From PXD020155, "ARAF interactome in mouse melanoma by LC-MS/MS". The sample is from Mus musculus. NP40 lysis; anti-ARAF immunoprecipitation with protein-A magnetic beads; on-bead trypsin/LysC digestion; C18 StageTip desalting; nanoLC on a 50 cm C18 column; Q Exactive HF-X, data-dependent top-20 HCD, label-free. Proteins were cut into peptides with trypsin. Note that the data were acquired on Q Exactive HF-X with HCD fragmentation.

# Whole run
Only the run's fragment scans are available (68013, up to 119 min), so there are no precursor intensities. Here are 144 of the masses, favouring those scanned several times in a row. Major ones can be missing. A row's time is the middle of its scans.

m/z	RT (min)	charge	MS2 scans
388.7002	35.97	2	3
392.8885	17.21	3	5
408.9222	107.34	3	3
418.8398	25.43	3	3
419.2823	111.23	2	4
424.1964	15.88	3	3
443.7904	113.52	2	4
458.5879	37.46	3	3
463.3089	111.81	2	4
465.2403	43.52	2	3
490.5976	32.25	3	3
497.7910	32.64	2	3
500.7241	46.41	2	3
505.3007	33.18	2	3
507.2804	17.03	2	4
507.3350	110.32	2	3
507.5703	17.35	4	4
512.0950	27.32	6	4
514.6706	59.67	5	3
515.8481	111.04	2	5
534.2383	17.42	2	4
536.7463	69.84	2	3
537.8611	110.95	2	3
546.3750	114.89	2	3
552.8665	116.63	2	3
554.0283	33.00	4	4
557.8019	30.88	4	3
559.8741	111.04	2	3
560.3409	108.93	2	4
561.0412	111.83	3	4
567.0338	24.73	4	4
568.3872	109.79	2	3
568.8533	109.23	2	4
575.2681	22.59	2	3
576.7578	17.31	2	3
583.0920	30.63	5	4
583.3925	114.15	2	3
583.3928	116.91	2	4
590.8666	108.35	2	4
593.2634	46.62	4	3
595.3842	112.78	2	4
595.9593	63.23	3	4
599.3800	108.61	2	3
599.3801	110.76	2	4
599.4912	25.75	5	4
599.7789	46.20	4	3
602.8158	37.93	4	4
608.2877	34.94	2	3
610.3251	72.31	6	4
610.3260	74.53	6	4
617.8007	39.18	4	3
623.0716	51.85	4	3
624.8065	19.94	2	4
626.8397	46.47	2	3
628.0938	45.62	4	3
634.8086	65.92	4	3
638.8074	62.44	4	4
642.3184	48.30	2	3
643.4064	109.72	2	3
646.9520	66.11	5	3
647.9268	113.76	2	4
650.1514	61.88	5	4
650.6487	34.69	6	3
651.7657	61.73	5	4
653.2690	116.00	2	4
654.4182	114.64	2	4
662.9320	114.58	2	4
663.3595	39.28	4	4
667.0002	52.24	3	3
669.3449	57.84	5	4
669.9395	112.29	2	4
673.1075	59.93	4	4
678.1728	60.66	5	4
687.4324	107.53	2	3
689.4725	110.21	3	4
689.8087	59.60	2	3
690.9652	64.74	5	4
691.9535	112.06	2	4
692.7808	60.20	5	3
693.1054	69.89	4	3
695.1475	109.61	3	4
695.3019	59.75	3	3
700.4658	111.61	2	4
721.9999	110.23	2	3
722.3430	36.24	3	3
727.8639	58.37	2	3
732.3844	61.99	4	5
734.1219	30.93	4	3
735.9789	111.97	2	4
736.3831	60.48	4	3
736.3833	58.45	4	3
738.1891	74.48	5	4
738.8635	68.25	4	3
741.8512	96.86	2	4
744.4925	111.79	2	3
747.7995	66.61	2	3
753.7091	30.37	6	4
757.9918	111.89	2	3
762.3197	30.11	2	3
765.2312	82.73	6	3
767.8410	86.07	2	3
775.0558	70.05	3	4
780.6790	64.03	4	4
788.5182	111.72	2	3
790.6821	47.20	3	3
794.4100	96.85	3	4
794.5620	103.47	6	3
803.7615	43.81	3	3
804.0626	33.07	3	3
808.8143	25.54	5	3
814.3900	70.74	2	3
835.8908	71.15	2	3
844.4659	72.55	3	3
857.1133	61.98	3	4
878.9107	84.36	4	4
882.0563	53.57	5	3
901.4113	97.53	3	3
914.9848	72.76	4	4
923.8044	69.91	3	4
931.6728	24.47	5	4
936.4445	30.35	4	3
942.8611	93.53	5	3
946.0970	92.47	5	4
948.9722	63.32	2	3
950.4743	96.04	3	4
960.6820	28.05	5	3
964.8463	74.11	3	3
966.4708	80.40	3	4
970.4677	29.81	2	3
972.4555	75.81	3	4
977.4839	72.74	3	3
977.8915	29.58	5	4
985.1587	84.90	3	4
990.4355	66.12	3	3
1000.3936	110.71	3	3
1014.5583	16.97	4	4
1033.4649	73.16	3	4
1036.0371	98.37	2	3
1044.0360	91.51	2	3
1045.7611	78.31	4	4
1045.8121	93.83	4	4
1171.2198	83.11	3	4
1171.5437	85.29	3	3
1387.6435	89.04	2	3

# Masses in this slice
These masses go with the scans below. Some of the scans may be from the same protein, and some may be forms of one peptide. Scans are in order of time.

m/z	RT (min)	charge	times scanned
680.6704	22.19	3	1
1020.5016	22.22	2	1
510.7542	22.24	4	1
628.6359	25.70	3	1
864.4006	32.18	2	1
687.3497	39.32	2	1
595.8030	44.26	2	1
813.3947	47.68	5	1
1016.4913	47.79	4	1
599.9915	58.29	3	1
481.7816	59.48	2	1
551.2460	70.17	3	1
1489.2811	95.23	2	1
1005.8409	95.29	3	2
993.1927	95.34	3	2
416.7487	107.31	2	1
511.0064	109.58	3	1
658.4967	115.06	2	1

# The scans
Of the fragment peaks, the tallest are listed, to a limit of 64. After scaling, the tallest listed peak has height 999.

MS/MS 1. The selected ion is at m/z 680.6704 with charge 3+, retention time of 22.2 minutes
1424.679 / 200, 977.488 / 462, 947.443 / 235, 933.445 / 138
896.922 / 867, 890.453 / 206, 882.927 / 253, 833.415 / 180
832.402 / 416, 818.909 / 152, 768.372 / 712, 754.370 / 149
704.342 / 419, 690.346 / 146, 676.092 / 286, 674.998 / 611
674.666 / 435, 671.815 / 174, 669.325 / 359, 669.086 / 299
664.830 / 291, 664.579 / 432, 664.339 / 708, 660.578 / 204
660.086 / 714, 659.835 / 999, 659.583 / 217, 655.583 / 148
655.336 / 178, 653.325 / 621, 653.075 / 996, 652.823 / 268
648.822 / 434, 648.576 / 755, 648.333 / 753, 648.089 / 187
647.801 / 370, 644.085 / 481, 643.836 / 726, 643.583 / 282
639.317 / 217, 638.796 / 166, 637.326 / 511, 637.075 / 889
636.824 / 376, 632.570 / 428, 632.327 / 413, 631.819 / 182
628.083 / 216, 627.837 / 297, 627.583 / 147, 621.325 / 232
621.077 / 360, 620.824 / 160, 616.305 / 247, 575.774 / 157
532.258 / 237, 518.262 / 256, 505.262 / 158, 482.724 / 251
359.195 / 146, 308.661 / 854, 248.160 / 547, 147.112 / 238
Putative peptide: RRSTDSSSSVSGSLQQETK (confident)
Identified fragments:
1424.679 / 200 "y14", 977.488 / 462 "y9", 947.443 / 235 "b18^2+", 933.445 / 138 "y18-H2O^2+"
896.922 / 867 "b17^2+", 890.453 / 206 "y8", 882.927 / 253 "?", 833.415 / 180 "?"
832.402 / 416 "b16^2+", 818.909 / 152 "?", 768.372 / 712 "b15^2+", 754.370 / 149 "?"
704.342 / 419 "b14^2+", 690.346 / 146 "?", 676.092 / 286 "?", 674.998 / 611 "precursor-NH3^3+"
674.666 / 435 "precursor-H2O^3+", 671.815 / 174 "?", 669.325 / 359 "y13^2+", 669.086 / 299 "?"
664.830 / 291 "?", 664.579 / 432 "?", 664.339 / 708 "?", 660.578 / 204 "?"
660.086 / 714 "?", 659.835 / 999 "?", 659.583 / 217 "?", 655.583 / 148 "?"
655.336 / 178 "?", 653.325 / 621 "?", 653.075 / 996 "?", 652.823 / 268 "?"
648.822 / 434 "?", 648.576 / 755 "?", 648.333 / 753 "?", 648.089 / 187 "?"
647.801 / 370 "b13^2+", 644.085 / 481 "?", 643.836 / 726 "?", 643.583 / 282 "?"
639.317 / 217 "?", 638.796 / 166 "b13-H2O^2+", 637.326 / 511 "?", 637.075 / 889 "?"
636.824 / 376 "?", 632.570 / 428 "?", 632.327 / 413 "?", 631.819 / 182 "?"
628.083 / 216 "?", 627.837 / 297 "?", 627.583 / 147 "?", 621.325 / 232 "?"
621.077 / 360 "?", 620.824 / 160 "?", 616.305 / 247 "?", 575.774 / 157 "b11^2+"
532.258 / 237 "b10^2+", 518.262 / 256 "?", 505.262 / 158 "y4", 482.724 / 251 "b9^2+"
359.195 / 146 "y3-H2O", 308.661 / 854 "b5^2+", 248.160 / 547 "y2", 147.112 / 238 "y1"

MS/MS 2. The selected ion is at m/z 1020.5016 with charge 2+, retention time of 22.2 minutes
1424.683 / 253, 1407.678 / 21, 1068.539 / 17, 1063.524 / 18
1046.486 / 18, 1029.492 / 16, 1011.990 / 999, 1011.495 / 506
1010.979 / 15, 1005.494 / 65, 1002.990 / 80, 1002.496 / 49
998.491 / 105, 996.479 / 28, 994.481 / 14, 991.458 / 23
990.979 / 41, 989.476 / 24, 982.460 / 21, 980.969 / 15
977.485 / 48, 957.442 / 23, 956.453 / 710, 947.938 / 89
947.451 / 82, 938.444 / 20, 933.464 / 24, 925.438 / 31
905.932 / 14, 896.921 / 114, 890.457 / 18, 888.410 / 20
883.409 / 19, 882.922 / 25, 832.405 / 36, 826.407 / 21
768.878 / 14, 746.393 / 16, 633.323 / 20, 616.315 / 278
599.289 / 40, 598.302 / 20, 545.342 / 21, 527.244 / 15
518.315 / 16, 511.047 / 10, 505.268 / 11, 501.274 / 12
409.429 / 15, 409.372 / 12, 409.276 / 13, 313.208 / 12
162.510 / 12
Same neutral mass as scan 1, at another charge and at about the same time. Shared peaks include scan 1's b16^2+, b17^2+, b18^2+, y4, y8, y9 and y14.
Putative peptide: RRSTDSSSSVSGSLQQETK (confident)
Identified fragments:
1424.683 / 253 "y14", 1407.678 / 21 "b14", 1068.539 / 17 "?", 1063.524 / 18 "b10"
1046.486 / 18 "b10-NH3", 1029.492 / 16 "?", 1011.990 / 999 "precursor-NH3^2+", 1011.495 / 506 "precursor-H2O^2+"
1010.979 / 15 "?", 1005.494 / 65 "?", 1002.990 / 80 "?", 1002.496 / 49 "?"
998.491 / 105 "?", 996.479 / 28 "?", 994.481 / 14 "?", 991.458 / 23 "?"
990.979 / 41 "?", 989.476 / 24 "?", 982.460 / 21 "?", 980.969 / 15 "?"
977.485 / 48 "y9", 957.442 / 23 "?", 956.453 / 710 "?", 947.938 / 89 "?"
947.451 / 82 "b18^2+", 938.444 / 20 "b18-H2O^2+", 933.464 / 24 "y18-H2O^2+", 925.438 / 31 "?"
905.932 / 14 "?", 896.921 / 114 "b17^2+", 890.457 / 18 "y8", 888.410 / 20 "b17-NH3^2+"
883.409 / 19 "?", 882.922 / 25 "?", 832.405 / 36 "b16^2+", 826.407 / 21 "?"
768.878 / 14 "?", 746.393 / 16 "y6", 633.323 / 20 "y5", 616.315 / 278 "b5"
599.289 / 40 "b5-NH3", 598.302 / 20 "b5-H2O", 545.342 / 21 "?", 527.244 / 15 "?"
518.315 / 16 "?", 511.047 / 10 "?", 505.268 / 11 "y4", 501.274 / 12 "?"
409.429 / 15 "?", 409.372 / 12 "?", 409.276 / 13 "?", 313.208 / 12 "b2"
162.510 / 12 "?"

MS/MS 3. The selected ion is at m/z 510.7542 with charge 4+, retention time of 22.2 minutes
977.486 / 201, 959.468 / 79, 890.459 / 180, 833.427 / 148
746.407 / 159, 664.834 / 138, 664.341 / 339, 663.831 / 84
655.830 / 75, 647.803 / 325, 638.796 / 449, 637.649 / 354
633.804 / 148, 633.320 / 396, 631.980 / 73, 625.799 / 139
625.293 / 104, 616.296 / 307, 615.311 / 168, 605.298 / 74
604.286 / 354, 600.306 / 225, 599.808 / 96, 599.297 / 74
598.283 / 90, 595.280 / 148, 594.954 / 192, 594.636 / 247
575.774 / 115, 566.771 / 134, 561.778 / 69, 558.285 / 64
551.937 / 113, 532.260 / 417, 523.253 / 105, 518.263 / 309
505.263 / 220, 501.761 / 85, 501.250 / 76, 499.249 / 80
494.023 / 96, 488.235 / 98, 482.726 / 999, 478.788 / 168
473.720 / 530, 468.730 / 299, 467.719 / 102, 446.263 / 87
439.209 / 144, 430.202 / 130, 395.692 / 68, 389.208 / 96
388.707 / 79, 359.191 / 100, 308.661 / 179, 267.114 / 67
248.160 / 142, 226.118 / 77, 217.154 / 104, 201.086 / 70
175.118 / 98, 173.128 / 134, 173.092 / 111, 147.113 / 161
The same neutral mass as scan 2, in a different charge state and at about the same time. The peaks in common include scan 2's y4, y5, y6, y8 and y9.
Putative peptide: RRSTDSSSSVSGSLQQETK (confident)
Identified fragments:
977.486 / 201 "y9", 959.468 / 79 "y9-H2O", 890.459 / 180 "y8", 833.427 / 148 "y7"
746.407 / 159 "y6", 664.834 / 138 "?", 664.341 / 339 "?", 663.831 / 84 "?"
655.830 / 75 "?", 647.803 / 325 "b13^2+", 638.796 / 449 "b13-H2O^2+", 637.649 / 354 "?"
633.804 / 148 "?", 633.320 / 396 "y5", 631.980 / 73 "?", 625.799 / 139 "?"
625.293 / 104 "?", 616.296 / 307 "y5-NH3", 615.311 / 168 "y5-H2O", 605.298 / 74 "?"
604.286 / 354 "b12^2+", 600.306 / 225 "?", 599.808 / 96 "?", 599.297 / 74 "b5-NH3"
598.283 / 90 "b17^3+", 595.280 / 148 "b12-H2O^2+", 594.954 / 192 "?", 594.636 / 247 "?"
575.774 / 115 "b11^2+", 566.771 / 134 "b11-H2O^2+", 561.778 / 69 "?", 558.285 / 64 "?"
551.937 / 113 "?", 532.260 / 417 "b10^2+", 523.253 / 105 "b10-H2O^2+", 518.263 / 309 "?"
505.263 / 220 "y4", 501.761 / 85 "?", 501.250 / 76 "?", 499.249 / 80 "internal LQQE"
494.023 / 96 "?", 488.235 / 98 "y4-NH3", 482.726 / 999 "b9^2+", 478.788 / 168 "?"
473.720 / 530 "b9-H2O^2+", 468.730 / 299 "?", 467.719 / 102 "?", 446.263 / 87 "?"
439.209 / 144 "b8^2+", 430.202 / 130 "b8-H2O^2+", 395.692 / 68 "b7^2+", 389.208 / 96 "?"
388.707 / 79 "?", 359.191 / 100 "y3-H2O", 308.661 / 179 "b5^2+", 267.114 / 67 "?"
248.160 / 142 "y2", 226.118 / 77 "?", 217.154 / 104 "?", 201.086 / 70 "?"
175.118 / 98 "?", 173.128 / 134 "?", 173.092 / 111 "?", 147.113 / 161 "y1"

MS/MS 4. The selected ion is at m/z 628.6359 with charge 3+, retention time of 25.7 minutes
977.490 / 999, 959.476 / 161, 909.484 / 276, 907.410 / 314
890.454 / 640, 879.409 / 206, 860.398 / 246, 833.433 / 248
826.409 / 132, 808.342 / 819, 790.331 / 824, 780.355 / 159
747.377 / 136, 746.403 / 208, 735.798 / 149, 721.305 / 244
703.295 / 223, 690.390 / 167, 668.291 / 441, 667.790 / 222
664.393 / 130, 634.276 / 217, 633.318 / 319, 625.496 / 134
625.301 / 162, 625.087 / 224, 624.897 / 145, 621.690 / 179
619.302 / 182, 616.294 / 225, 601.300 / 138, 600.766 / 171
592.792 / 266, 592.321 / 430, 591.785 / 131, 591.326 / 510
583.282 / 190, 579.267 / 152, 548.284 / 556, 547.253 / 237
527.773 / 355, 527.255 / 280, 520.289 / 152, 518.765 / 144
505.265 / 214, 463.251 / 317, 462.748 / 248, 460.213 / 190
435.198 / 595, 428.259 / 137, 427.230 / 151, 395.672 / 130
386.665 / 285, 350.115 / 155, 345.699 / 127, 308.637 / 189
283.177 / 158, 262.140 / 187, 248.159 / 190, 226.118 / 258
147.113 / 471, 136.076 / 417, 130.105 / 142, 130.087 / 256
Compared with scan 3, this peptide measures about 156.10 Da lighter. Shared peaks include scan 3's y1, y2, y4, y5, y6, y7, y8 and y9.
Putative peptide: RSTDSSSSVSGSLQQETK (confident)
Identified fragments:
977.490 / 999 "y9", 959.476 / 161 "y9-H2O", 909.484 / 276 "?", 907.410 / 314 "b9"
890.454 / 640 "y8", 879.409 / 206 "a9", 860.398 / 246 "b17-H2O^2+", 833.433 / 248 "y7"
826.409 / 132 "?", 808.342 / 819 "b8", 790.331 / 824 "b8-H2O", 780.355 / 159 "?"
747.377 / 136 "?", 746.403 / 208 "y6", 735.798 / 149 "?", 721.305 / 244 "b7"
703.295 / 223 "b7-H2O", 690.390 / 167 "?", 668.291 / 441 "?", 667.790 / 222 "?"
664.393 / 130 "?", 634.276 / 217 "b6", 633.318 / 319 "y5", 625.496 / 134 "?"
625.301 / 162 "?", 625.087 / 224 "?", 624.897 / 145 "?", 621.690 / 179 "?"
619.302 / 182 "?", 616.294 / 225 "y5-NH3", 601.300 / 138 "?", 600.766 / 171 "?"
592.792 / 266 "?", 592.321 / 430 "?", 591.785 / 131 "?", 591.326 / 510 "?"
583.282 / 190 "?", 579.267 / 152 "?", 548.284 / 556 "?", 547.253 / 237 "?"
527.773 / 355 "?", 527.255 / 280 "?", 520.289 / 152 "?", 518.765 / 144 "?"
505.265 / 214 "y4", 463.251 / 317 "?", 462.748 / 248 "?", 460.213 / 190 "b4"
435.198 / 595 "?", 428.259 / 137 "?", 427.230 / 151 "?", 395.672 / 130 "b8-H2O^2+"
386.665 / 285 "?", 350.115 / 155 "?", 345.699 / 127 "?", 308.637 / 189 "b6-H2O^2+"
283.177 / 158 "?", 262.140 / 187 "?", 248.159 / 190 "y2", 226.118 / 258 "?"
147.113 / 471 "y1", 136.076 / 417 "?", 130.105 / 142 "?", 130.087 / 256 "y1-NH3"

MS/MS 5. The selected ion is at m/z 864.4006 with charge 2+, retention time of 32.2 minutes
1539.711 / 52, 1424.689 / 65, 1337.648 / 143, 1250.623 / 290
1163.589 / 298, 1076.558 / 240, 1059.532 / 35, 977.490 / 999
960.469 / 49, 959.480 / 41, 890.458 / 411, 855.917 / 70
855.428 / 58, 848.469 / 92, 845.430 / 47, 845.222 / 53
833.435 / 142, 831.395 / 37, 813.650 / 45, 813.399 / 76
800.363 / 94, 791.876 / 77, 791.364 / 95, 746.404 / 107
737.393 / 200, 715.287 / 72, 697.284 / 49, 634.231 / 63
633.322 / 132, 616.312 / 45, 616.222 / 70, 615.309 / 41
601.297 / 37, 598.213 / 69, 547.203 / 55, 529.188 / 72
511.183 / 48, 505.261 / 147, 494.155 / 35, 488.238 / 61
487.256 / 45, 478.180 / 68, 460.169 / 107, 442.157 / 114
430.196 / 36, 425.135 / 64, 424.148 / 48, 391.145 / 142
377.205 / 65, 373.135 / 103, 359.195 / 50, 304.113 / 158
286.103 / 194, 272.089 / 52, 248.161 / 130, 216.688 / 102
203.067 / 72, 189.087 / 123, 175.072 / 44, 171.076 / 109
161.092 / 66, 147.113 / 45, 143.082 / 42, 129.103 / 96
Compared with scan 4, this peptide measures about 156.10 Da lighter. The peaks in common include that scan's y1, y2, y4, y5, y6, y7, y8 and y9. Shifted by that mass: scan 4's b4 to 304.113 (b3 here), b6 to 478.180 (b5 here).
Putative peptide: STDSSSSVSGSLQQETK (confident)
Identified fragments:
1539.711 / 52 "y15", 1424.689 / 65 "y14", 1337.648 / 143 "y13", 1250.623 / 290 "y12"
1163.589 / 298 "y11", 1076.558 / 240 "y10", 1059.532 / 35 "y10-NH3", 977.490 / 999 "y9"
960.469 / 49 "y9-NH3", 959.480 / 41 "y9-H2O", 890.458 / 411 "y8", 855.917 / 70 "?"
855.428 / 58 "?", 848.469 / 92 "?", 845.430 / 47 "?", 845.222 / 53 "?"
833.435 / 142 "y7", 831.395 / 37 "?", 813.650 / 45 "?", 813.399 / 76 "?"
800.363 / 94 "?", 791.876 / 77 "?", 791.364 / 95 "?", 746.404 / 107 "y6"
737.393 / 200 "?", 715.287 / 72 "?", 697.284 / 49 "?", 634.231 / 63 "b7-H2O"
633.322 / 132 "y5", 616.312 / 45 "?", 616.222 / 70 "?", 615.309 / 41 "y5-H2O"
601.297 / 37 "?", 598.213 / 69 "?", 547.203 / 55 "b6-H2O", 529.188 / 72 "?"
511.183 / 48 "?", 505.261 / 147 "y4", 494.155 / 35 "?", 488.238 / 61 "y4-NH3"
487.256 / 45 "y4-H2O", 478.180 / 68 "b5", 460.169 / 107 "b5-H2O", 442.157 / 114 "?"
430.196 / 36 "?", 425.135 / 64 "?", 424.148 / 48 "?", 391.145 / 142 "b4"
377.205 / 65 "y3", 373.135 / 103 "b4-H2O", 359.195 / 50 "y3-H2O", 304.113 / 158 "b3"
286.103 / 194 "b3-H2O", 272.089 / 52 "?", 248.161 / 130 "y2", 216.688 / 102 "?"
203.067 / 72 "internal DS", 189.087 / 123 "b2", 175.072 / 44 "internal SS", 171.076 / 109 "b2-H2O"
161.092 / 66 "a2", 147.113 / 45 "y1", 143.082 / 42 "?", 129.103 / 96 "y1-H2O"

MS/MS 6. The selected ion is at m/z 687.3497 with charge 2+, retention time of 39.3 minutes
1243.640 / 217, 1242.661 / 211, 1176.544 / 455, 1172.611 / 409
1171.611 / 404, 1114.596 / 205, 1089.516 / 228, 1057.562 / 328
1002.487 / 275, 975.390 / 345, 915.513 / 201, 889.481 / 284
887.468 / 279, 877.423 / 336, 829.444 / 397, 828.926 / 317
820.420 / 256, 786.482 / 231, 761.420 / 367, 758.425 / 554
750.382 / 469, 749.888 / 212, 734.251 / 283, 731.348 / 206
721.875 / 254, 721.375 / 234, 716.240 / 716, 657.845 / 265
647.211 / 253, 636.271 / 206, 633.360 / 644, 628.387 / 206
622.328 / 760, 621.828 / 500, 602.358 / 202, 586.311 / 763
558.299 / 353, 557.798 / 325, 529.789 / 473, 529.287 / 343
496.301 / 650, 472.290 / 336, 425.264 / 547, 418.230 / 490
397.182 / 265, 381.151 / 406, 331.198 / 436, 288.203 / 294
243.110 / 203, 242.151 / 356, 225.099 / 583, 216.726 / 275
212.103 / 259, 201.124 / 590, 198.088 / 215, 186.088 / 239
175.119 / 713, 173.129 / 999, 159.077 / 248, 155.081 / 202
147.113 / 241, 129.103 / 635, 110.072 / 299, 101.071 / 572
Putative peptide: SENQEALAISPSK (probable)
Identified fragments:
1243.640 / 217 "?", 1242.661 / 211 "?", 1176.544 / 455 "?", 1172.611 / 409 "?"
1171.611 / 404 "?", 1114.596 / 205 "?", 1089.516 / 228 "?", 1057.562 / 328 "?"
1002.487 / 275 "?", 975.390 / 345 "?", 915.513 / 201 "y9", 889.481 / 284 "?"
887.468 / 279 "?", 877.423 / 336 "?", 829.444 / 397 "?", 828.926 / 317 "?"
820.420 / 256 "?", 786.482 / 231 "y8", 761.420 / 367 "?", 758.425 / 554 "?"
750.382 / 469 "?", 749.888 / 212 "?", 734.251 / 283 "?", 731.348 / 206 "?"
721.875 / 254 "?", 721.375 / 234 "?", 716.240 / 716 "?", 657.845 / 265 "?"
647.211 / 253 "?", 636.271 / 206 "?", 633.360 / 644 "?", 628.387 / 206 "?"
622.328 / 760 "?", 621.828 / 500 "?", 602.358 / 202 "y6", 586.311 / 763 "?"
558.299 / 353 "?", 557.798 / 325 "?", 529.789 / 473 "?", 529.287 / 343 "?"
496.301 / 650 "?", 472.290 / 336 "?", 425.264 / 547 "?", 418.230 / 490 "y4"
397.182 / 265 "?", 381.151 / 406 "?", 331.198 / 436 "y3", 288.203 / 294 "?"
243.110 / 203 "?", 242.151 / 356 "?", 225.099 / 583 "?", 216.726 / 275 "?"
212.103 / 259 "?", 201.124 / 590 "?", 198.088 / 215 "?", 186.088 / 239 "?"
175.119 / 713 "?", 173.129 / 999 "?", 159.077 / 248 "?", 155.081 / 202 "?"
147.113 / 241 "y1", 129.103 / 635 "y1-H2O", 110.072 / 299 "?", 101.071 / 572 "imm. Q"

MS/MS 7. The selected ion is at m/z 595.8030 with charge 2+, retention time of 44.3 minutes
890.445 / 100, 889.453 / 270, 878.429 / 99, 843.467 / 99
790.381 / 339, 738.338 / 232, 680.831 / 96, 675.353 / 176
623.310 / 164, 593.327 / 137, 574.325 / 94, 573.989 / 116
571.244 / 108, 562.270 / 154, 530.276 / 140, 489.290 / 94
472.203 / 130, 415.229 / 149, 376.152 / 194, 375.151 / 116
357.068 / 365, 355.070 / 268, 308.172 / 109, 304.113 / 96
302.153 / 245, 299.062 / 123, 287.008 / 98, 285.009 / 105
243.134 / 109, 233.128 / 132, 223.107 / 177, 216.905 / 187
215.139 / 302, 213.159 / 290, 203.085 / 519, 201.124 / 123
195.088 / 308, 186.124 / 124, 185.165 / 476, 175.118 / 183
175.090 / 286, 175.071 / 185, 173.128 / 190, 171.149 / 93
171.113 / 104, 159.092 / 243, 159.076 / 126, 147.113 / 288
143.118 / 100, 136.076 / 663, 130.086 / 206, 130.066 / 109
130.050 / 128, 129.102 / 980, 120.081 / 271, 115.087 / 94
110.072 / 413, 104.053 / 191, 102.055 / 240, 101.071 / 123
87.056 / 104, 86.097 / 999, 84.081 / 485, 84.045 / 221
Putative peptide: MAVVDIYHSR (confident)
Identified fragments:
890.445 / 100 "?", 889.453 / 270 "y7", 878.429 / 99 "?", 843.467 / 99 "?"
790.381 / 339 "y6", 738.338 / 232 "?", 680.831 / 96 "?", 675.353 / 176 "y5"
623.310 / 164 "?", 593.327 / 137 "?", 574.325 / 94 "?", 573.989 / 116 "?"
571.244 / 108 "?", 562.270 / 154 "y4", 530.276 / 140 "y9^2+", 489.290 / 94 "?"
472.203 / 130 "?", 415.229 / 149 "?", 376.152 / 194 "?", 375.151 / 116 "?"
357.068 / 365 "?", 355.070 / 268 "?", 308.172 / 109 "?", 304.113 / 96 "?"
302.153 / 245 "b3", 299.062 / 123 "?", 287.008 / 98 "?", 285.009 / 105 "?"
243.134 / 109 "?", 233.128 / 132 "?", 223.107 / 177 "?", 216.905 / 187 "?"
215.139 / 302 "?", 213.159 / 290 "?", 203.085 / 519 "b2", 201.124 / 123 "?"
195.088 / 308 "?", 186.124 / 124 "?", 185.165 / 476 "?", 175.118 / 183 "y1"
175.090 / 286 "a2", 175.071 / 185 "?", 173.128 / 190 "?", 171.149 / 93 "?"
171.113 / 104 "?", 159.092 / 243 "?", 159.076 / 126 "?", 147.113 / 288 "?"
143.118 / 100 "?", 136.076 / 663 "imm. Y", 130.086 / 206 "?", 130.066 / 109 "?"
130.050 / 128 "?", 129.102 / 980 "?", 120.081 / 271 "?", 115.087 / 94 "?"
110.072 / 413 "imm. H", 104.053 / 191 "imm. M", 102.055 / 240 "?", 101.071 / 123 "?"
87.056 / 104 "?", 86.097 / 999 "imm. L/I", 84.081 / 485 "?", 84.045 / 221 "?"
Probably co-isolated: TSDAPYDSADDWSEHISSSGKK [z=4] - 147.113 y1, 304.113 b3, 375.151 b4, 472.203 b5, 593.327 y6, 843.467 y8

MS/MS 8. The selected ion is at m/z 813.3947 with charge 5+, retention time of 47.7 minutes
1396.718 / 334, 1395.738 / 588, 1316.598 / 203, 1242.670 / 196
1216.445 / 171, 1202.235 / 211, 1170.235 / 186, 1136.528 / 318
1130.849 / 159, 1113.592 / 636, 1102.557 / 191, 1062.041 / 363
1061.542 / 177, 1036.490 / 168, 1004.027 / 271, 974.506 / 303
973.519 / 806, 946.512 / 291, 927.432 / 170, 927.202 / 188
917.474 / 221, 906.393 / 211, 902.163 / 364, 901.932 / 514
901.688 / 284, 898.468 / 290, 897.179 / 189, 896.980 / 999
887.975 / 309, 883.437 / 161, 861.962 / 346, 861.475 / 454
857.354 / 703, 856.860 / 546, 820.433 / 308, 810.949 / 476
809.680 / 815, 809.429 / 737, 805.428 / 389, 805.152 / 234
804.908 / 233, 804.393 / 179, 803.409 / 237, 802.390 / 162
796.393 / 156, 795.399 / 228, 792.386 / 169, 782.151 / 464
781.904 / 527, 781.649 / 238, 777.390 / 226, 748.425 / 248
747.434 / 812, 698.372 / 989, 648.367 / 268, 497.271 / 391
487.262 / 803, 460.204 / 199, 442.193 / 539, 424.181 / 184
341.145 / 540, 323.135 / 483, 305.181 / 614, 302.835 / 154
Putative peptide: ETQTPVTAQPKEDEEEEDDVATPKPPVEPEEEKTLK (probable)
Identified fragments:
1396.718 / 334 "?", 1395.738 / 588 "y12", 1316.598 / 203 "?", 1242.670 / 196 "?"
1216.445 / 171 "?", 1202.235 / 211 "?", 1170.235 / 186 "?", 1136.528 / 318 "y30^3+"
1130.849 / 159 "?", 1113.592 / 636 "?", 1102.557 / 191 "y9", 1062.041 / 363 "y19^2+ isotope"
1061.542 / 177 "y19^2+", 1036.490 / 168 "y27^3+", 1004.027 / 271 "y18^2+", 974.506 / 303 "?"
973.519 / 806 "y8", 946.512 / 291 "y17^2+", 927.432 / 170 "?", 927.202 / 188 "?"
917.474 / 221 "?", 906.393 / 211 "?", 902.163 / 364 "?", 901.932 / 514 "?"
901.688 / 284 "?", 898.468 / 290 "?", 897.179 / 189 "?", 896.980 / 999 "y16^2+"
887.975 / 309 "y16-H2O^2+", 883.437 / 161 "?", 861.962 / 346 "?", 861.475 / 454 "y15^2+"
857.354 / 703 "?", 856.860 / 546 "?", 820.433 / 308 "?", 810.949 / 476 "y14^2+"
809.680 / 815 "?", 809.429 / 737 "?", 805.428 / 389 "?", 805.152 / 234 "?"
804.908 / 233 "?", 804.393 / 179 "?", 803.409 / 237 "?", 802.390 / 162 "?"
796.393 / 156 "?", 795.399 / 228 "?", 792.386 / 169 "?", 782.151 / 464 "?"
781.904 / 527 "?", 781.649 / 238 "?", 777.390 / 226 "?", 748.425 / 248 "?"
747.434 / 812 "y6", 698.372 / 989 "y12^2+", 648.367 / 268 "internal PKPPVE", 497.271 / 391 "internal PVTAQ"
487.262 / 803 "y8^2+", 460.204 / 199 "b4", 442.193 / 539 "b4-H2O", 424.181 / 184 "?"
341.145 / 540 "b3-H2O", 323.135 / 483 "?", 305.181 / 614 "?", 302.835 / 154 "?"

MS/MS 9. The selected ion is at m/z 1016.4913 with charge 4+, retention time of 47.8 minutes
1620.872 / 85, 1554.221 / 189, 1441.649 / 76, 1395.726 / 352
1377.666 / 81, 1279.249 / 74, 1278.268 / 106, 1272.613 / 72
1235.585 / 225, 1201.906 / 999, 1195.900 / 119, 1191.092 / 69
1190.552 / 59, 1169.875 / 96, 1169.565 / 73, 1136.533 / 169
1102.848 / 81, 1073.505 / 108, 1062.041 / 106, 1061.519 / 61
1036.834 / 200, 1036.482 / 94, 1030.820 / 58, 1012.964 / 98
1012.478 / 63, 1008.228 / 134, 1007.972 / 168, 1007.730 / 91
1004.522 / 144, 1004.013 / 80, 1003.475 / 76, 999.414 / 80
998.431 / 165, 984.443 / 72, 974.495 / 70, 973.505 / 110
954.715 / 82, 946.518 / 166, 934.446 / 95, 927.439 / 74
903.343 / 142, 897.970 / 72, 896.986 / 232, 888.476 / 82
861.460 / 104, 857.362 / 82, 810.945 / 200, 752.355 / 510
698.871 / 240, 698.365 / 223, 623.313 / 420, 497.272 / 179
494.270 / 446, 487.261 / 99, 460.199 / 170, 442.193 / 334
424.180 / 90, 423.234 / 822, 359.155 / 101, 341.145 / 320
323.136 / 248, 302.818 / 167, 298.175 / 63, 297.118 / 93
The same neutral mass as scan 8, in a different charge state and at about the same time. The peaks in common include that scan's y14^2+, y15^2+, y16^2+, y17^2+, y18^2+, y19^2+, y27^3+ and y30^3+.
Putative peptide: ETQTPVTAQPKEDEEEEDDVATPKPPVEPEEEKTLK (probable)
Identified fragments:
1620.872 / 85 "y14", 1554.221 / 189 "y27^2+", 1441.649 / 76 "y25^2+", 1395.726 / 352 "y12"
1377.666 / 81 "?", 1279.249 / 74 "?", 1278.268 / 106 "y34^3+", 1272.613 / 72 "?"
1235.585 / 225 "y33^3+", 1201.906 / 999 "y32^3+", 1195.900 / 119 "?", 1191.092 / 69 "?"
1190.552 / 59 "?", 1169.875 / 96 "?", 1169.565 / 73 "y31^3+", 1136.533 / 169 "y30^3+"
1102.848 / 81 "y29^3+", 1073.505 / 108 "?", 1062.041 / 106 "?", 1061.519 / 61 "y19^2+"
1036.834 / 200 "?", 1036.482 / 94 "y27^3+", 1030.820 / 58 "b28^3+", 1012.964 / 98 "?"
1012.478 / 63 "?", 1008.228 / 134 "?", 1007.972 / 168 "?", 1007.730 / 91 "?"
1004.522 / 144 "y18^2+ isotope", 1004.013 / 80 "y18^2+", 1003.475 / 76 "?", 999.414 / 80 "?"
998.431 / 165 "?", 984.443 / 72 "?", 974.495 / 70 "?", 973.505 / 110 "y8"
954.715 / 82 "?", 946.518 / 166 "y17^2+", 934.446 / 95 "?", 927.439 / 74 "?"
903.343 / 142 "?", 897.970 / 72 "?", 896.986 / 232 "y16^2+", 888.476 / 82 "y16-NH3^2+"
861.460 / 104 "y15^2+", 857.362 / 82 "?", 810.945 / 200 "y14^2+", 752.355 / 510 "?"
698.871 / 240 "y12^2+ isotope", 698.365 / 223 "y12^2+", 623.313 / 420 "?", 497.272 / 179 "?"
494.270 / 446 "?", 487.261 / 99 "y8^2+", 460.199 / 170 "b4", 442.193 / 334 "b4-H2O"
424.180 / 90 "?", 423.234 / 822 "?", 359.155 / 101 "b3", 341.145 / 320 "b3-H2O"
323.136 / 248 "?", 302.818 / 167 "?", 298.175 / 63 "internal TPV", 297.118 / 93 "?"

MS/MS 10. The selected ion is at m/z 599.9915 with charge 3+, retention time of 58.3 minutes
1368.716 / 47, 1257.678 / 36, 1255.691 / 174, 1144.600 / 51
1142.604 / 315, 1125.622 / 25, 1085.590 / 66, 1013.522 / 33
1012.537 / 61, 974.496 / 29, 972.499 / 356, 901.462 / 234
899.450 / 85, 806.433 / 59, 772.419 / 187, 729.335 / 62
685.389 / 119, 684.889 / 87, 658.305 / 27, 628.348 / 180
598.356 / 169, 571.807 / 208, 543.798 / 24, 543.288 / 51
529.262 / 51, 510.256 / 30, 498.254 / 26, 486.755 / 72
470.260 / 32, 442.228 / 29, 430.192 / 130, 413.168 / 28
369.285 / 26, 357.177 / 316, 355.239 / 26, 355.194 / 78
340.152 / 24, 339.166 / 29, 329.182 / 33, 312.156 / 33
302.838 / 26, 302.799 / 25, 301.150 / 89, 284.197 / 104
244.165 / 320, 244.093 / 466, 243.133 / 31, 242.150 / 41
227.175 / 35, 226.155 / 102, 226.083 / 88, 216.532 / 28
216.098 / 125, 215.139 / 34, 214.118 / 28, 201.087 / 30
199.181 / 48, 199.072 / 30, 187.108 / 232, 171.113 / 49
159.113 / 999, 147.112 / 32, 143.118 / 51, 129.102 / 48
Putative peptide: SVNEILGLAESSPKEPK (confident)
Identified fragments:
1368.716 / 47 "?", 1257.678 / 36 "?", 1255.691 / 174 "y12", 1144.600 / 51 "?"
1142.604 / 315 "y11", 1125.622 / 25 "?", 1085.590 / 66 "y10", 1013.522 / 33 "?"
1012.537 / 61 "?", 974.496 / 29 "?", 972.499 / 356 "y9", 901.462 / 234 "y8"
899.450 / 85 "?", 806.433 / 59 "y15^2+", 772.419 / 187 "y7", 729.335 / 62 "?"
685.389 / 119 "y6", 684.889 / 87 "y13^2+", 658.305 / 27 "?", 628.348 / 180 "y12^2+"
598.356 / 169 "y5", 571.807 / 208 "y11^2+", 543.798 / 24 "?", 543.288 / 51 "?"
529.262 / 51 "?", 510.256 / 30 "?", 498.254 / 26 "?", 486.755 / 72 "y9^2+"
470.260 / 32 "internal NEIL", 442.228 / 29 "y8-H2O^2+", 430.192 / 130 "b4", 413.168 / 28 "b4-NH3"
369.285 / 26 "?", 357.177 / 316 "internal NEI", 355.239 / 26 "?", 355.194 / 78 "y3-H2O"
340.152 / 24 "?", 339.166 / 29 "internal NEI-H2O", 329.182 / 33 "?", 312.156 / 33 "?"
302.838 / 26 "?", 302.799 / 25 "?", 301.150 / 89 "b3", 284.197 / 104 "internal ILG"
244.165 / 320 "y2", 244.093 / 466 "internal NE", 243.133 / 31 "internal EI", 242.150 / 41 "y4-H2O^2+"
227.175 / 35 "internal IL", 226.155 / 102 "y2-H2O", 226.083 / 88 "internal NE-H2O", 216.532 / 28 "?"
216.098 / 125 "internal NE-CO", 215.139 / 34 "internal EI-CO", 214.118 / 28 "internal VN", 201.087 / 30 "internal AE"
199.181 / 48 "internal IL-CO", 199.072 / 30 "?", 187.108 / 232 "b2", 171.113 / 49 "internal LG"
159.113 / 999 "a2", 147.112 / 32 "y1", 143.118 / 51 "internal LG-CO", 129.102 / 48 "y1-H2O"

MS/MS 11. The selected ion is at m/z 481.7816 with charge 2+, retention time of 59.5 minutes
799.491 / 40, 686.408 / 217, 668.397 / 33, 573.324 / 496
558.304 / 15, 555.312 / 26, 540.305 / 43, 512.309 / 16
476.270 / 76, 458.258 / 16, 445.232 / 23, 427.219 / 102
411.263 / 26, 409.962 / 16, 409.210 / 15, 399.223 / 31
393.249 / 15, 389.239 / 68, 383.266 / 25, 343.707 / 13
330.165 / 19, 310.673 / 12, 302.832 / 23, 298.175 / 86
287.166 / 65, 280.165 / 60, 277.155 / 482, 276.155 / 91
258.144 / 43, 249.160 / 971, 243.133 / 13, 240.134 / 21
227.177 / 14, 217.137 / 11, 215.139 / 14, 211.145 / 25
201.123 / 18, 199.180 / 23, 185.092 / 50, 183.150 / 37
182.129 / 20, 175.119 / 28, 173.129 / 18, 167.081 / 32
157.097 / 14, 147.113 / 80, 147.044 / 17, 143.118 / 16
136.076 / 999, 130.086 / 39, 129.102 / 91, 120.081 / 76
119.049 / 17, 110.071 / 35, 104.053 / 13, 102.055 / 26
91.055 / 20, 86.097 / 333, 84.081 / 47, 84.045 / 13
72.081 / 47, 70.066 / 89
Putative peptide: YLLPSLEK (confident)
Identified fragments:
799.491 / 40 "y7", 686.408 / 217 "y6", 668.397 / 33 "y6-H2O", 573.324 / 496 "y5"
558.304 / 15 "?", 555.312 / 26 "y5-H2O", 540.305 / 43 "?", 512.309 / 16 "?"
476.270 / 76 "y4", 458.258 / 16 "y4-H2O", 445.232 / 23 "?", 427.219 / 102 "internal PSLE"
411.263 / 26 "internal LLPS", 409.962 / 16 "?", 409.210 / 15 "?", 399.223 / 31 "?"
393.249 / 15 "?", 389.239 / 68 "y3", 383.266 / 25 "?", 343.707 / 13 "y6^2+"
330.165 / 19 "internal SLE", 310.673 / 12 "?", 302.832 / 23 "?", 298.175 / 86 "internal LPS"
287.166 / 65 "y5^2+", 280.165 / 60 "internal LPS-H2O", 277.155 / 482 "b2", 276.155 / 91 "y2"
258.144 / 43 "y2-H2O", 249.160 / 971 "a2", 243.133 / 13 "internal LE", 240.134 / 21 "?"
227.177 / 14 "internal LL", 217.137 / 11 "?", 215.139 / 14 "internal LE-CO", 211.145 / 25 "internal LP"
201.123 / 18 "internal SL", 199.180 / 23 "internal LL-CO", 185.092 / 50 "internal PS", 183.150 / 37 "internal LP-CO"
182.129 / 20 "?", 175.119 / 28 "?", 173.129 / 18 "internal SL-CO", 167.081 / 32 "internal PS-H2O"
157.097 / 14 "internal PS-CO", 147.113 / 80 "y1", 147.044 / 17 "?", 143.118 / 16 "?"
136.076 / 999 "imm. Y", 130.086 / 39 "y1-NH3", 129.102 / 91 "y1-H2O", 120.081 / 76 "?"
119.049 / 17 "?", 110.071 / 35 "?", 104.053 / 13 "?", 102.055 / 26 "imm. E"
91.055 / 20 "?", 86.097 / 333 "imm. L/I", 84.081 / 47 "imm. K-NH3", 84.045 / 13 "imm. E-H2O"
72.081 / 47 "?", 70.066 / 89 "imm. P"

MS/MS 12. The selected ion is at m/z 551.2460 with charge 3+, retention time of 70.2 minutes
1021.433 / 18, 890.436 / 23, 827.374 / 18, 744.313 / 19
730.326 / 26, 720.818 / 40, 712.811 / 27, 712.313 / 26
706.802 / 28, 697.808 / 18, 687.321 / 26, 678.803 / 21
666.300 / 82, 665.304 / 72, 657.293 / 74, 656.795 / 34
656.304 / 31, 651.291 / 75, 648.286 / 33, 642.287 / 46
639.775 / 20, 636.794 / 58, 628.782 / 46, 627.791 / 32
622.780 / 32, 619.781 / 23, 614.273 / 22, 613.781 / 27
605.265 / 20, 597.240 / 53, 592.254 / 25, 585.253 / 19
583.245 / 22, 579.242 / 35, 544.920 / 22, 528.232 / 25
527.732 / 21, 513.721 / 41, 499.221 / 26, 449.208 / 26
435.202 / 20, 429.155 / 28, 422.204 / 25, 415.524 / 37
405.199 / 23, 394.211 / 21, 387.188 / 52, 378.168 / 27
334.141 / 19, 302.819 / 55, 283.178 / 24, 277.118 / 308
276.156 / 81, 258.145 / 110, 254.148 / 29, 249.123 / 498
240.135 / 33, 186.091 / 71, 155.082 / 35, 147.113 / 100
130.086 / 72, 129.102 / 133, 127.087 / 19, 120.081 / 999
Putative peptide: (-17.03)-QKEQQEYMEAQEK (possible); else ETNVSKEDTDQEEK (unlikely)
Identified fragments (top candidate):
1021.433 / 18 "?", 890.436 / 23 "?", 827.374 / 18 "?", 744.313 / 19 "b12-H2O^2+"
730.326 / 26 "?", 720.818 / 40 "?", 712.811 / 27 "?", 712.313 / 26 "?"
706.802 / 28 "y11^2+", 697.808 / 18 "y11-H2O^2+", 687.321 / 26 "?", 678.803 / 21 "?"
666.300 / 82 "?", 665.304 / 72 "?", 657.293 / 74 "?", 656.795 / 34 "?"
656.304 / 31 "?", 651.291 / 75 "?", 648.286 / 33 "?", 642.287 / 46 "y10^2+"
639.775 / 20 "?", 636.794 / 58 "?", 628.782 / 46 "?", 627.791 / 32 "?"
622.780 / 32 "?", 619.781 / 23 "?", 614.273 / 22 "?", 613.781 / 27 "?"
605.265 / 20 "?", 597.240 / 53 "?", 592.254 / 25 "?", 585.253 / 19 "?"
583.245 / 22 "?", 579.242 / 35 "?", 544.920 / 22 "?", 528.232 / 25 "?"
527.732 / 21 "?", 513.721 / 41 "?", 499.221 / 26 "?", 449.208 / 26 "?"
435.202 / 20 "?", 429.155 / 28 "?", 422.204 / 25 "?", 415.524 / 37 "?"
405.199 / 23 "?", 394.211 / 21 "?", 387.188 / 52 "y3-NH3", 378.168 / 27 "?"
334.141 / 19 "?", 302.819 / 55 "?", 283.178 / 24 "?", 277.118 / 308 "?"
276.156 / 81 "y2", 258.145 / 110 "y2-H2O", 254.148 / 29 "?", 249.123 / 498 "b4^2+"
240.135 / 33 "b2", 186.091 / 71 "?", 155.082 / 35 "?", 147.113 / 100 "y1"
130.086 / 72 "y1-NH3", 129.102 / 133 "y1-H2O", 127.087 / 19 "?", 120.081 / 999 "?"

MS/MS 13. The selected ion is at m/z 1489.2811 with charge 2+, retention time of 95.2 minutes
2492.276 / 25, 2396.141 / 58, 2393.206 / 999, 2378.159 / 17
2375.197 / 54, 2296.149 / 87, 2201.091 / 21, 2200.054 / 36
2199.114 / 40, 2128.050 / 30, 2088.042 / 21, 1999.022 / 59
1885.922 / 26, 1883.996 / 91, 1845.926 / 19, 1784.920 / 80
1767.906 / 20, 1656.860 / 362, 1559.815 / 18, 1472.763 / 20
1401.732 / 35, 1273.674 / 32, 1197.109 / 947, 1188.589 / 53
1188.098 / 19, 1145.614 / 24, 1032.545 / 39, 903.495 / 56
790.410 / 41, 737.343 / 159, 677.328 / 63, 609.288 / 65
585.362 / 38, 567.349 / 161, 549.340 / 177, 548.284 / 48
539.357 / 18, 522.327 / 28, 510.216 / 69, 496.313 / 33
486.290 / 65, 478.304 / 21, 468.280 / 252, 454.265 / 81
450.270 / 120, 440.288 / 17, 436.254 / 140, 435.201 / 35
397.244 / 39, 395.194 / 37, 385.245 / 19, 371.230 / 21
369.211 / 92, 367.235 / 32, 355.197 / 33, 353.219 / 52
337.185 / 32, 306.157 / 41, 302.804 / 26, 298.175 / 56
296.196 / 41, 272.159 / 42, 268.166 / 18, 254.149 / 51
Putative peptide: VATLTVPPAEDVQPSAQQLELLELEMR (confident)
Identified fragments:
2492.276 / 25 "y22", 2396.141 / 58 "?", 2393.206 / 999 "y21", 2378.159 / 17 "?"
2375.197 / 54 "y21-H2O", 2296.149 / 87 "y20", 2201.091 / 21 "?", 2200.054 / 36 "?"
2199.114 / 40 "y19", 2128.050 / 30 "y18", 2088.042 / 21 "?", 1999.022 / 59 "y17"
1885.922 / 26 "?", 1883.996 / 91 "y16", 1845.926 / 19 "?", 1784.920 / 80 "y15"
1767.906 / 20 "y15-NH3", 1656.860 / 362 "y14", 1559.815 / 18 "y13", 1472.763 / 20 "y12"
1401.732 / 35 "y11", 1273.674 / 32 "y10", 1197.109 / 947 "y21^2+", 1188.589 / 53 "y21-NH3^2+"
1188.098 / 19 "y21-H2O^2+", 1145.614 / 24 "y9", 1032.545 / 39 "y8", 903.495 / 56 "y7"
790.410 / 41 "y6", 737.343 / 159 "?", 677.328 / 63 "y5", 609.288 / 65 "internal PPAEDV"
585.362 / 38 "b6", 567.349 / 161 "b6-H2O", 549.340 / 177 "?", 548.284 / 48 "y4"
539.357 / 18 "?", 522.327 / 28 "?", 510.216 / 69 "internal PPAED", 496.313 / 33 "?"
486.290 / 65 "b5", 478.304 / 21 "?", 468.280 / 252 "b5-H2O", 454.265 / 81 "?"
450.270 / 120 "?", 440.288 / 17 "?", 436.254 / 140 "?", 435.201 / 35 "y3"
397.244 / 39 "?", 395.194 / 37 "internal PPAE", 385.245 / 19 "b4", 371.230 / 21 "?"
369.211 / 92 "?", 367.235 / 32 "b4-H2O", 355.197 / 33 "?", 353.219 / 52 "?"
337.185 / 32 "?", 306.157 / 41 "y2", 302.804 / 26 "?", 298.175 / 56 "internal TVP"
296.196 / 41 "?", 272.159 / 42 "b3", 268.166 / 18 "?", 254.149 / 51 "b3-H2O"

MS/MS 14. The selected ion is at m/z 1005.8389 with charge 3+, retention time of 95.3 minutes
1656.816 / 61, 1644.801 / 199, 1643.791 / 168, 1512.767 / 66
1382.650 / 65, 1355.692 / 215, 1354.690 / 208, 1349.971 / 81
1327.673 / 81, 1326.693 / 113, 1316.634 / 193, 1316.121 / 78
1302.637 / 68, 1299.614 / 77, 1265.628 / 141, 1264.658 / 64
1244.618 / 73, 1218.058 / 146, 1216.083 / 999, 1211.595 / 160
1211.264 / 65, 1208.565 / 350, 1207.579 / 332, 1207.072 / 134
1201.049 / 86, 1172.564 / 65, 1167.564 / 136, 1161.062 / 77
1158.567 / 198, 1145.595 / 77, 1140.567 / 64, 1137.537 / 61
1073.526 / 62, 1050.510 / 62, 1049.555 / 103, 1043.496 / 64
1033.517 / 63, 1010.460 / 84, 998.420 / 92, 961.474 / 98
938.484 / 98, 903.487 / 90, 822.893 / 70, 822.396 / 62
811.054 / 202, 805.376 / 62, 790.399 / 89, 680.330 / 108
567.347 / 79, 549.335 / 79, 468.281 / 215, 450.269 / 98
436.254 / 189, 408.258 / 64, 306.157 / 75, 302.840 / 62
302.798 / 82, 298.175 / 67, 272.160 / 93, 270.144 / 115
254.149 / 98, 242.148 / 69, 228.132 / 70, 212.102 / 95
Putative peptide: VATLTVPPAEDVQPSAQQLELLELEMR with a calcium ion in place of two protons (+37.947 Da); the site is not settled (possible)
Identified fragments:
1656.816 / 61 "?", 1644.801 / 199 "?", 1643.791 / 168 "?", 1512.767 / 66 "?"
1382.650 / 65 "?", 1355.692 / 215 "?", 1354.690 / 208 "?", 1349.971 / 81 "?"
1327.673 / 81 "?", 1326.693 / 113 "?", 1316.634 / 193 "y23^2+ isotope", 1316.121 / 78 "y23^2+"
1302.637 / 68 "?", 1299.614 / 77 "?", 1265.628 / 141 "y22^2+", 1264.658 / 64 "?"
1244.618 / 73 "?", 1218.058 / 146 "?", 1216.083 / 999 "y21^2+", 1211.595 / 160 "?"
1211.264 / 65 "?", 1208.565 / 350 "?", 1207.579 / 332 "y21-NH3^2+", 1207.072 / 134 "y21-H2O^2+"
1201.049 / 86 "?", 1172.564 / 65 "?", 1167.564 / 136 "y20^2+", 1161.062 / 77 "?"
1158.567 / 198 "y20-H2O^2+", 1145.595 / 77 "?", 1140.567 / 64 "?", 1137.537 / 61 "?"
1073.526 / 62 "?", 1050.510 / 62 "?", 1049.555 / 103 "?", 1043.496 / 64 "?"
1033.517 / 63 "?", 1010.460 / 84 "?", 998.420 / 92 "?", 961.474 / 98 "?"
938.484 / 98 "?", 903.487 / 90 "y7", 822.893 / 70 "?", 822.396 / 62 "?"
811.054 / 202 "?", 805.376 / 62 "?", 790.399 / 89 "y6", 680.330 / 108 "?"
567.347 / 79 "b6-H2O", 549.335 / 79 "?", 468.281 / 215 "b5-H2O", 450.269 / 98 "?"
436.254 / 189 "?", 408.258 / 64 "?", 306.157 / 75 "y2", 302.840 / 62 "?"
302.798 / 82 "?", 298.175 / 67 "internal TVP", 272.160 / 93 "b3", 270.144 / 115 "?"
254.149 / 98 "b3-H2O", 242.148 / 69 "?", 228.132 / 70 "?", 212.102 / 95 "?"

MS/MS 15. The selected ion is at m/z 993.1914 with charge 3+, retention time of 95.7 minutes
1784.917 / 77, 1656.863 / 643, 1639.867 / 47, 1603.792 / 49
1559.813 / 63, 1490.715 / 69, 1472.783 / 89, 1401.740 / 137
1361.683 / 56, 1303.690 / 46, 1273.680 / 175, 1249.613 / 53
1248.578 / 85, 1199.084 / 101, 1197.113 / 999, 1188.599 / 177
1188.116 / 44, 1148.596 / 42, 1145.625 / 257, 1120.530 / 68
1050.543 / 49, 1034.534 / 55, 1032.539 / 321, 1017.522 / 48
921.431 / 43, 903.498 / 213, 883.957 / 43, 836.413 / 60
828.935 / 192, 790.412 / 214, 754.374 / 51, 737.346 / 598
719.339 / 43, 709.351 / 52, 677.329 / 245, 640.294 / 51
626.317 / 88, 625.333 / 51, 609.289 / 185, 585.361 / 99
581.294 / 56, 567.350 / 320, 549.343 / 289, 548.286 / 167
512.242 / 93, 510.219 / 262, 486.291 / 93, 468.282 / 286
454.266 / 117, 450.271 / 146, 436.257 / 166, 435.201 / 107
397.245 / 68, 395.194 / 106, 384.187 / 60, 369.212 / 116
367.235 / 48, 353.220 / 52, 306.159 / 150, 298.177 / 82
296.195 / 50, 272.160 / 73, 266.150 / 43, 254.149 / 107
Same neutral mass as scan 13, at another charge and at about the same time. Recurring here: scan 13's y9, y10, y11, y12, y13, y14, y15 and y21^2+.
Putative peptide: VATLTVPPAEDVQPSAQQLELLELEMR (confident)
Identified fragments:
1784.917 / 77 "y15", 1656.863 / 643 "y14", 1639.867 / 47 "?", 1603.792 / 49 "?"
1559.813 / 63 "y13", 1490.715 / 69 "?", 1472.783 / 89 "y12", 1401.740 / 137 "y11"
1361.683 / 56 "?", 1303.690 / 46 "b13-H2O", 1273.680 / 175 "y10", 1249.613 / 53 "?"
1248.578 / 85 "?", 1199.084 / 101 "?", 1197.113 / 999 "y21^2+", 1188.599 / 177 "y21-NH3^2+"
1188.116 / 44 "?", 1148.596 / 42 "?", 1145.625 / 257 "y9", 1120.530 / 68 "?"
1050.543 / 49 "?", 1034.534 / 55 "?", 1032.539 / 321 "y8", 1017.522 / 48 "?"
921.431 / 43 "?", 903.498 / 213 "y7", 883.957 / 43 "y15-H2O^2+", 836.413 / 60 "?"
828.935 / 192 "y14^2+", 790.412 / 214 "y6", 754.374 / 51 "?", 737.346 / 598 "?"
719.339 / 43 "?", 709.351 / 52 "?", 677.329 / 245 "y5", 640.294 / 51 "internal PAEDVQ"
626.317 / 88 "?", 625.333 / 51 "internal PSAQQL", 609.289 / 185 "internal PPAEDV", 585.361 / 99 "b6"
581.294 / 56 "?", 567.350 / 320 "b6-H2O", 549.343 / 289 "?", 548.286 / 167 "y4"
512.242 / 93 "?", 510.219 / 262 "internal PPAED", 486.291 / 93 "b5", 468.282 / 286 "b5-H2O"
454.266 / 117 "?", 450.271 / 146 "?", 436.257 / 166 "?", 435.201 / 107 "y3"
397.245 / 68 "?", 395.194 / 106 "internal PPAE", 384.187 / 60 "internal QPSA", 369.212 / 116 "?"
367.235 / 48 "b4-H2O", 353.220 / 52 "?", 306.159 / 150 "y2", 298.177 / 82 "internal TVP"
296.195 / 50 "?", 272.160 / 73 "b3", 266.150 / 43 "internal PPA", 254.149 / 107 "b3-H2O"

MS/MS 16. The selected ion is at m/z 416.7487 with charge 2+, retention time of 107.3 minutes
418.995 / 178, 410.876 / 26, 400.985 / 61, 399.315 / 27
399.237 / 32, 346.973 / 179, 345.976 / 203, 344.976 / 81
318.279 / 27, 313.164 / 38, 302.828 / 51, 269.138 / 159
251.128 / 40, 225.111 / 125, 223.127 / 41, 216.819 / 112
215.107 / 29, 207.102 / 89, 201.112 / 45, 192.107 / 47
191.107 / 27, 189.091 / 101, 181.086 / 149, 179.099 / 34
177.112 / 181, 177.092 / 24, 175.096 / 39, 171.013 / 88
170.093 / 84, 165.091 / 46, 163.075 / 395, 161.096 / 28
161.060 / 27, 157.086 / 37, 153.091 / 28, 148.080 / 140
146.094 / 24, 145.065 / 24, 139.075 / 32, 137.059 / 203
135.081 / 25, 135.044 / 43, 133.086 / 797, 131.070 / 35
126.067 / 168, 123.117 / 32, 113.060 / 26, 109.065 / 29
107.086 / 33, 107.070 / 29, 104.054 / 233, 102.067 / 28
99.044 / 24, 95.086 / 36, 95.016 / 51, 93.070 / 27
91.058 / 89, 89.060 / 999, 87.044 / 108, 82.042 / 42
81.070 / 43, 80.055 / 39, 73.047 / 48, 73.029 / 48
Putative peptide: not identified

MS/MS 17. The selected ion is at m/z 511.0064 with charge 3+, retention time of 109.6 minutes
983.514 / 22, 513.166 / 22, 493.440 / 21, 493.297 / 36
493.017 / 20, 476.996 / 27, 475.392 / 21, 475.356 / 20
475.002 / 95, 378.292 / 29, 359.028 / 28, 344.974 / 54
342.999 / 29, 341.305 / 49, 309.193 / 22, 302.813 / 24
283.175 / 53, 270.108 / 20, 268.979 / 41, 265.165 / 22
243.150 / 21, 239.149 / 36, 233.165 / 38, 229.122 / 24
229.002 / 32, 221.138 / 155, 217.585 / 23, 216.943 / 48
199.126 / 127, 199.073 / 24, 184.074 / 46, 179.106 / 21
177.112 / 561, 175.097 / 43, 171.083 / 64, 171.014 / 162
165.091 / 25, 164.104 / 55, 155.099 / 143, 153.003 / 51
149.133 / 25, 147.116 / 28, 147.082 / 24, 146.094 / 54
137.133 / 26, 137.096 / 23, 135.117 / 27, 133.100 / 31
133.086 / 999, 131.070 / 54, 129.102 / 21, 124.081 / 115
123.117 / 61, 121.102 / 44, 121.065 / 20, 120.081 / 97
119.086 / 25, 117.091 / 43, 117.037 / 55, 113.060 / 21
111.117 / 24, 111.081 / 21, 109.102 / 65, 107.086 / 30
Putative peptide: not identified

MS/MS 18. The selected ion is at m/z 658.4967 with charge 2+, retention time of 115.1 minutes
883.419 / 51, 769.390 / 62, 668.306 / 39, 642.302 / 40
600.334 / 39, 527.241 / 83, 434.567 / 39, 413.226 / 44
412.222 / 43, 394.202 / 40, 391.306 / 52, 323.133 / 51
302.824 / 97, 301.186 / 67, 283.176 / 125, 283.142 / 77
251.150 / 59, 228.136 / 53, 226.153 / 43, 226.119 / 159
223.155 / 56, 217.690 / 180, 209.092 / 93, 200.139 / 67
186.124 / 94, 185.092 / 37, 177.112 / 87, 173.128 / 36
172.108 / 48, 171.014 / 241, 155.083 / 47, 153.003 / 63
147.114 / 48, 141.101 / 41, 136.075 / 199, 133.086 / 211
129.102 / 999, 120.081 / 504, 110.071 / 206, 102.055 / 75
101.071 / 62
Putative peptide: no peptide assigned

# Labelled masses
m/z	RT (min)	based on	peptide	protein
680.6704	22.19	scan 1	RRSTDSSSSVSGSLQQETK	Caap1
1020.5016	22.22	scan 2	RRSTDSSSSVSGSLQQETK	Caap1
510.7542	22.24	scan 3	RRSTDSSSSVSGSLQQETK	Caap1
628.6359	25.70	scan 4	RSTDSSSSVSGSLQQETK	Caap1
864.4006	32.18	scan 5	STDSSSSVSGSLQQETK	Caap1
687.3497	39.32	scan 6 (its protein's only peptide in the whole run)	SENQEALAISPSK	Asxl2 (rests on one peptide)
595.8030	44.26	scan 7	MAVVDIYHSR	Tada2a
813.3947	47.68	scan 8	ETQTPVTAQPKEDEEEEDDVATPKPPVEPEEEKTLK	Dync1i2
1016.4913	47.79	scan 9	ETQTPVTAQPKEDEEEEDDVATPKPPVEPEEEKTLK	Dync1i2
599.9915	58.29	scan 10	SVNEILGLAESSPKEPK	Caap1
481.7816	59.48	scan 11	YLLPSLEK	Caap1
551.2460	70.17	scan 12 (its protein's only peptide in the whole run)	(-17.03)-QKEQQEYMEAQEK (uncertain)	Gbp6, if the peptide is right (rests on one peptide)
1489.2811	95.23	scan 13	VATLTVPPAEDVQPSAQQLELLELEMR	Caap1
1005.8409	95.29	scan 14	VATLTVPPAEDVQPSAQQLELLELEMR with a calcium ion in place of two protons (+37.947 Da); the site is not settled (only a guess)	Caap1, if the peptide is right
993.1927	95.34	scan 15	VATLTVPPAEDVQPSAQQLELLELEMR	Caap1
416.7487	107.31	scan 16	unlabelled	-
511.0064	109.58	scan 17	unlabelled	-
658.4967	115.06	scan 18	unlabelled	-

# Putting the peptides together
- Scans 1, 2, 3, 4, 5, 10, 11, 13 and 15: 6 peptides of Caspase activity and apoptosis inhibitor 1 (Caap1, Q8VDY9). These scans cover residues 66-92 and 296-339 of its 356 residues. Scan 14 may belong here too.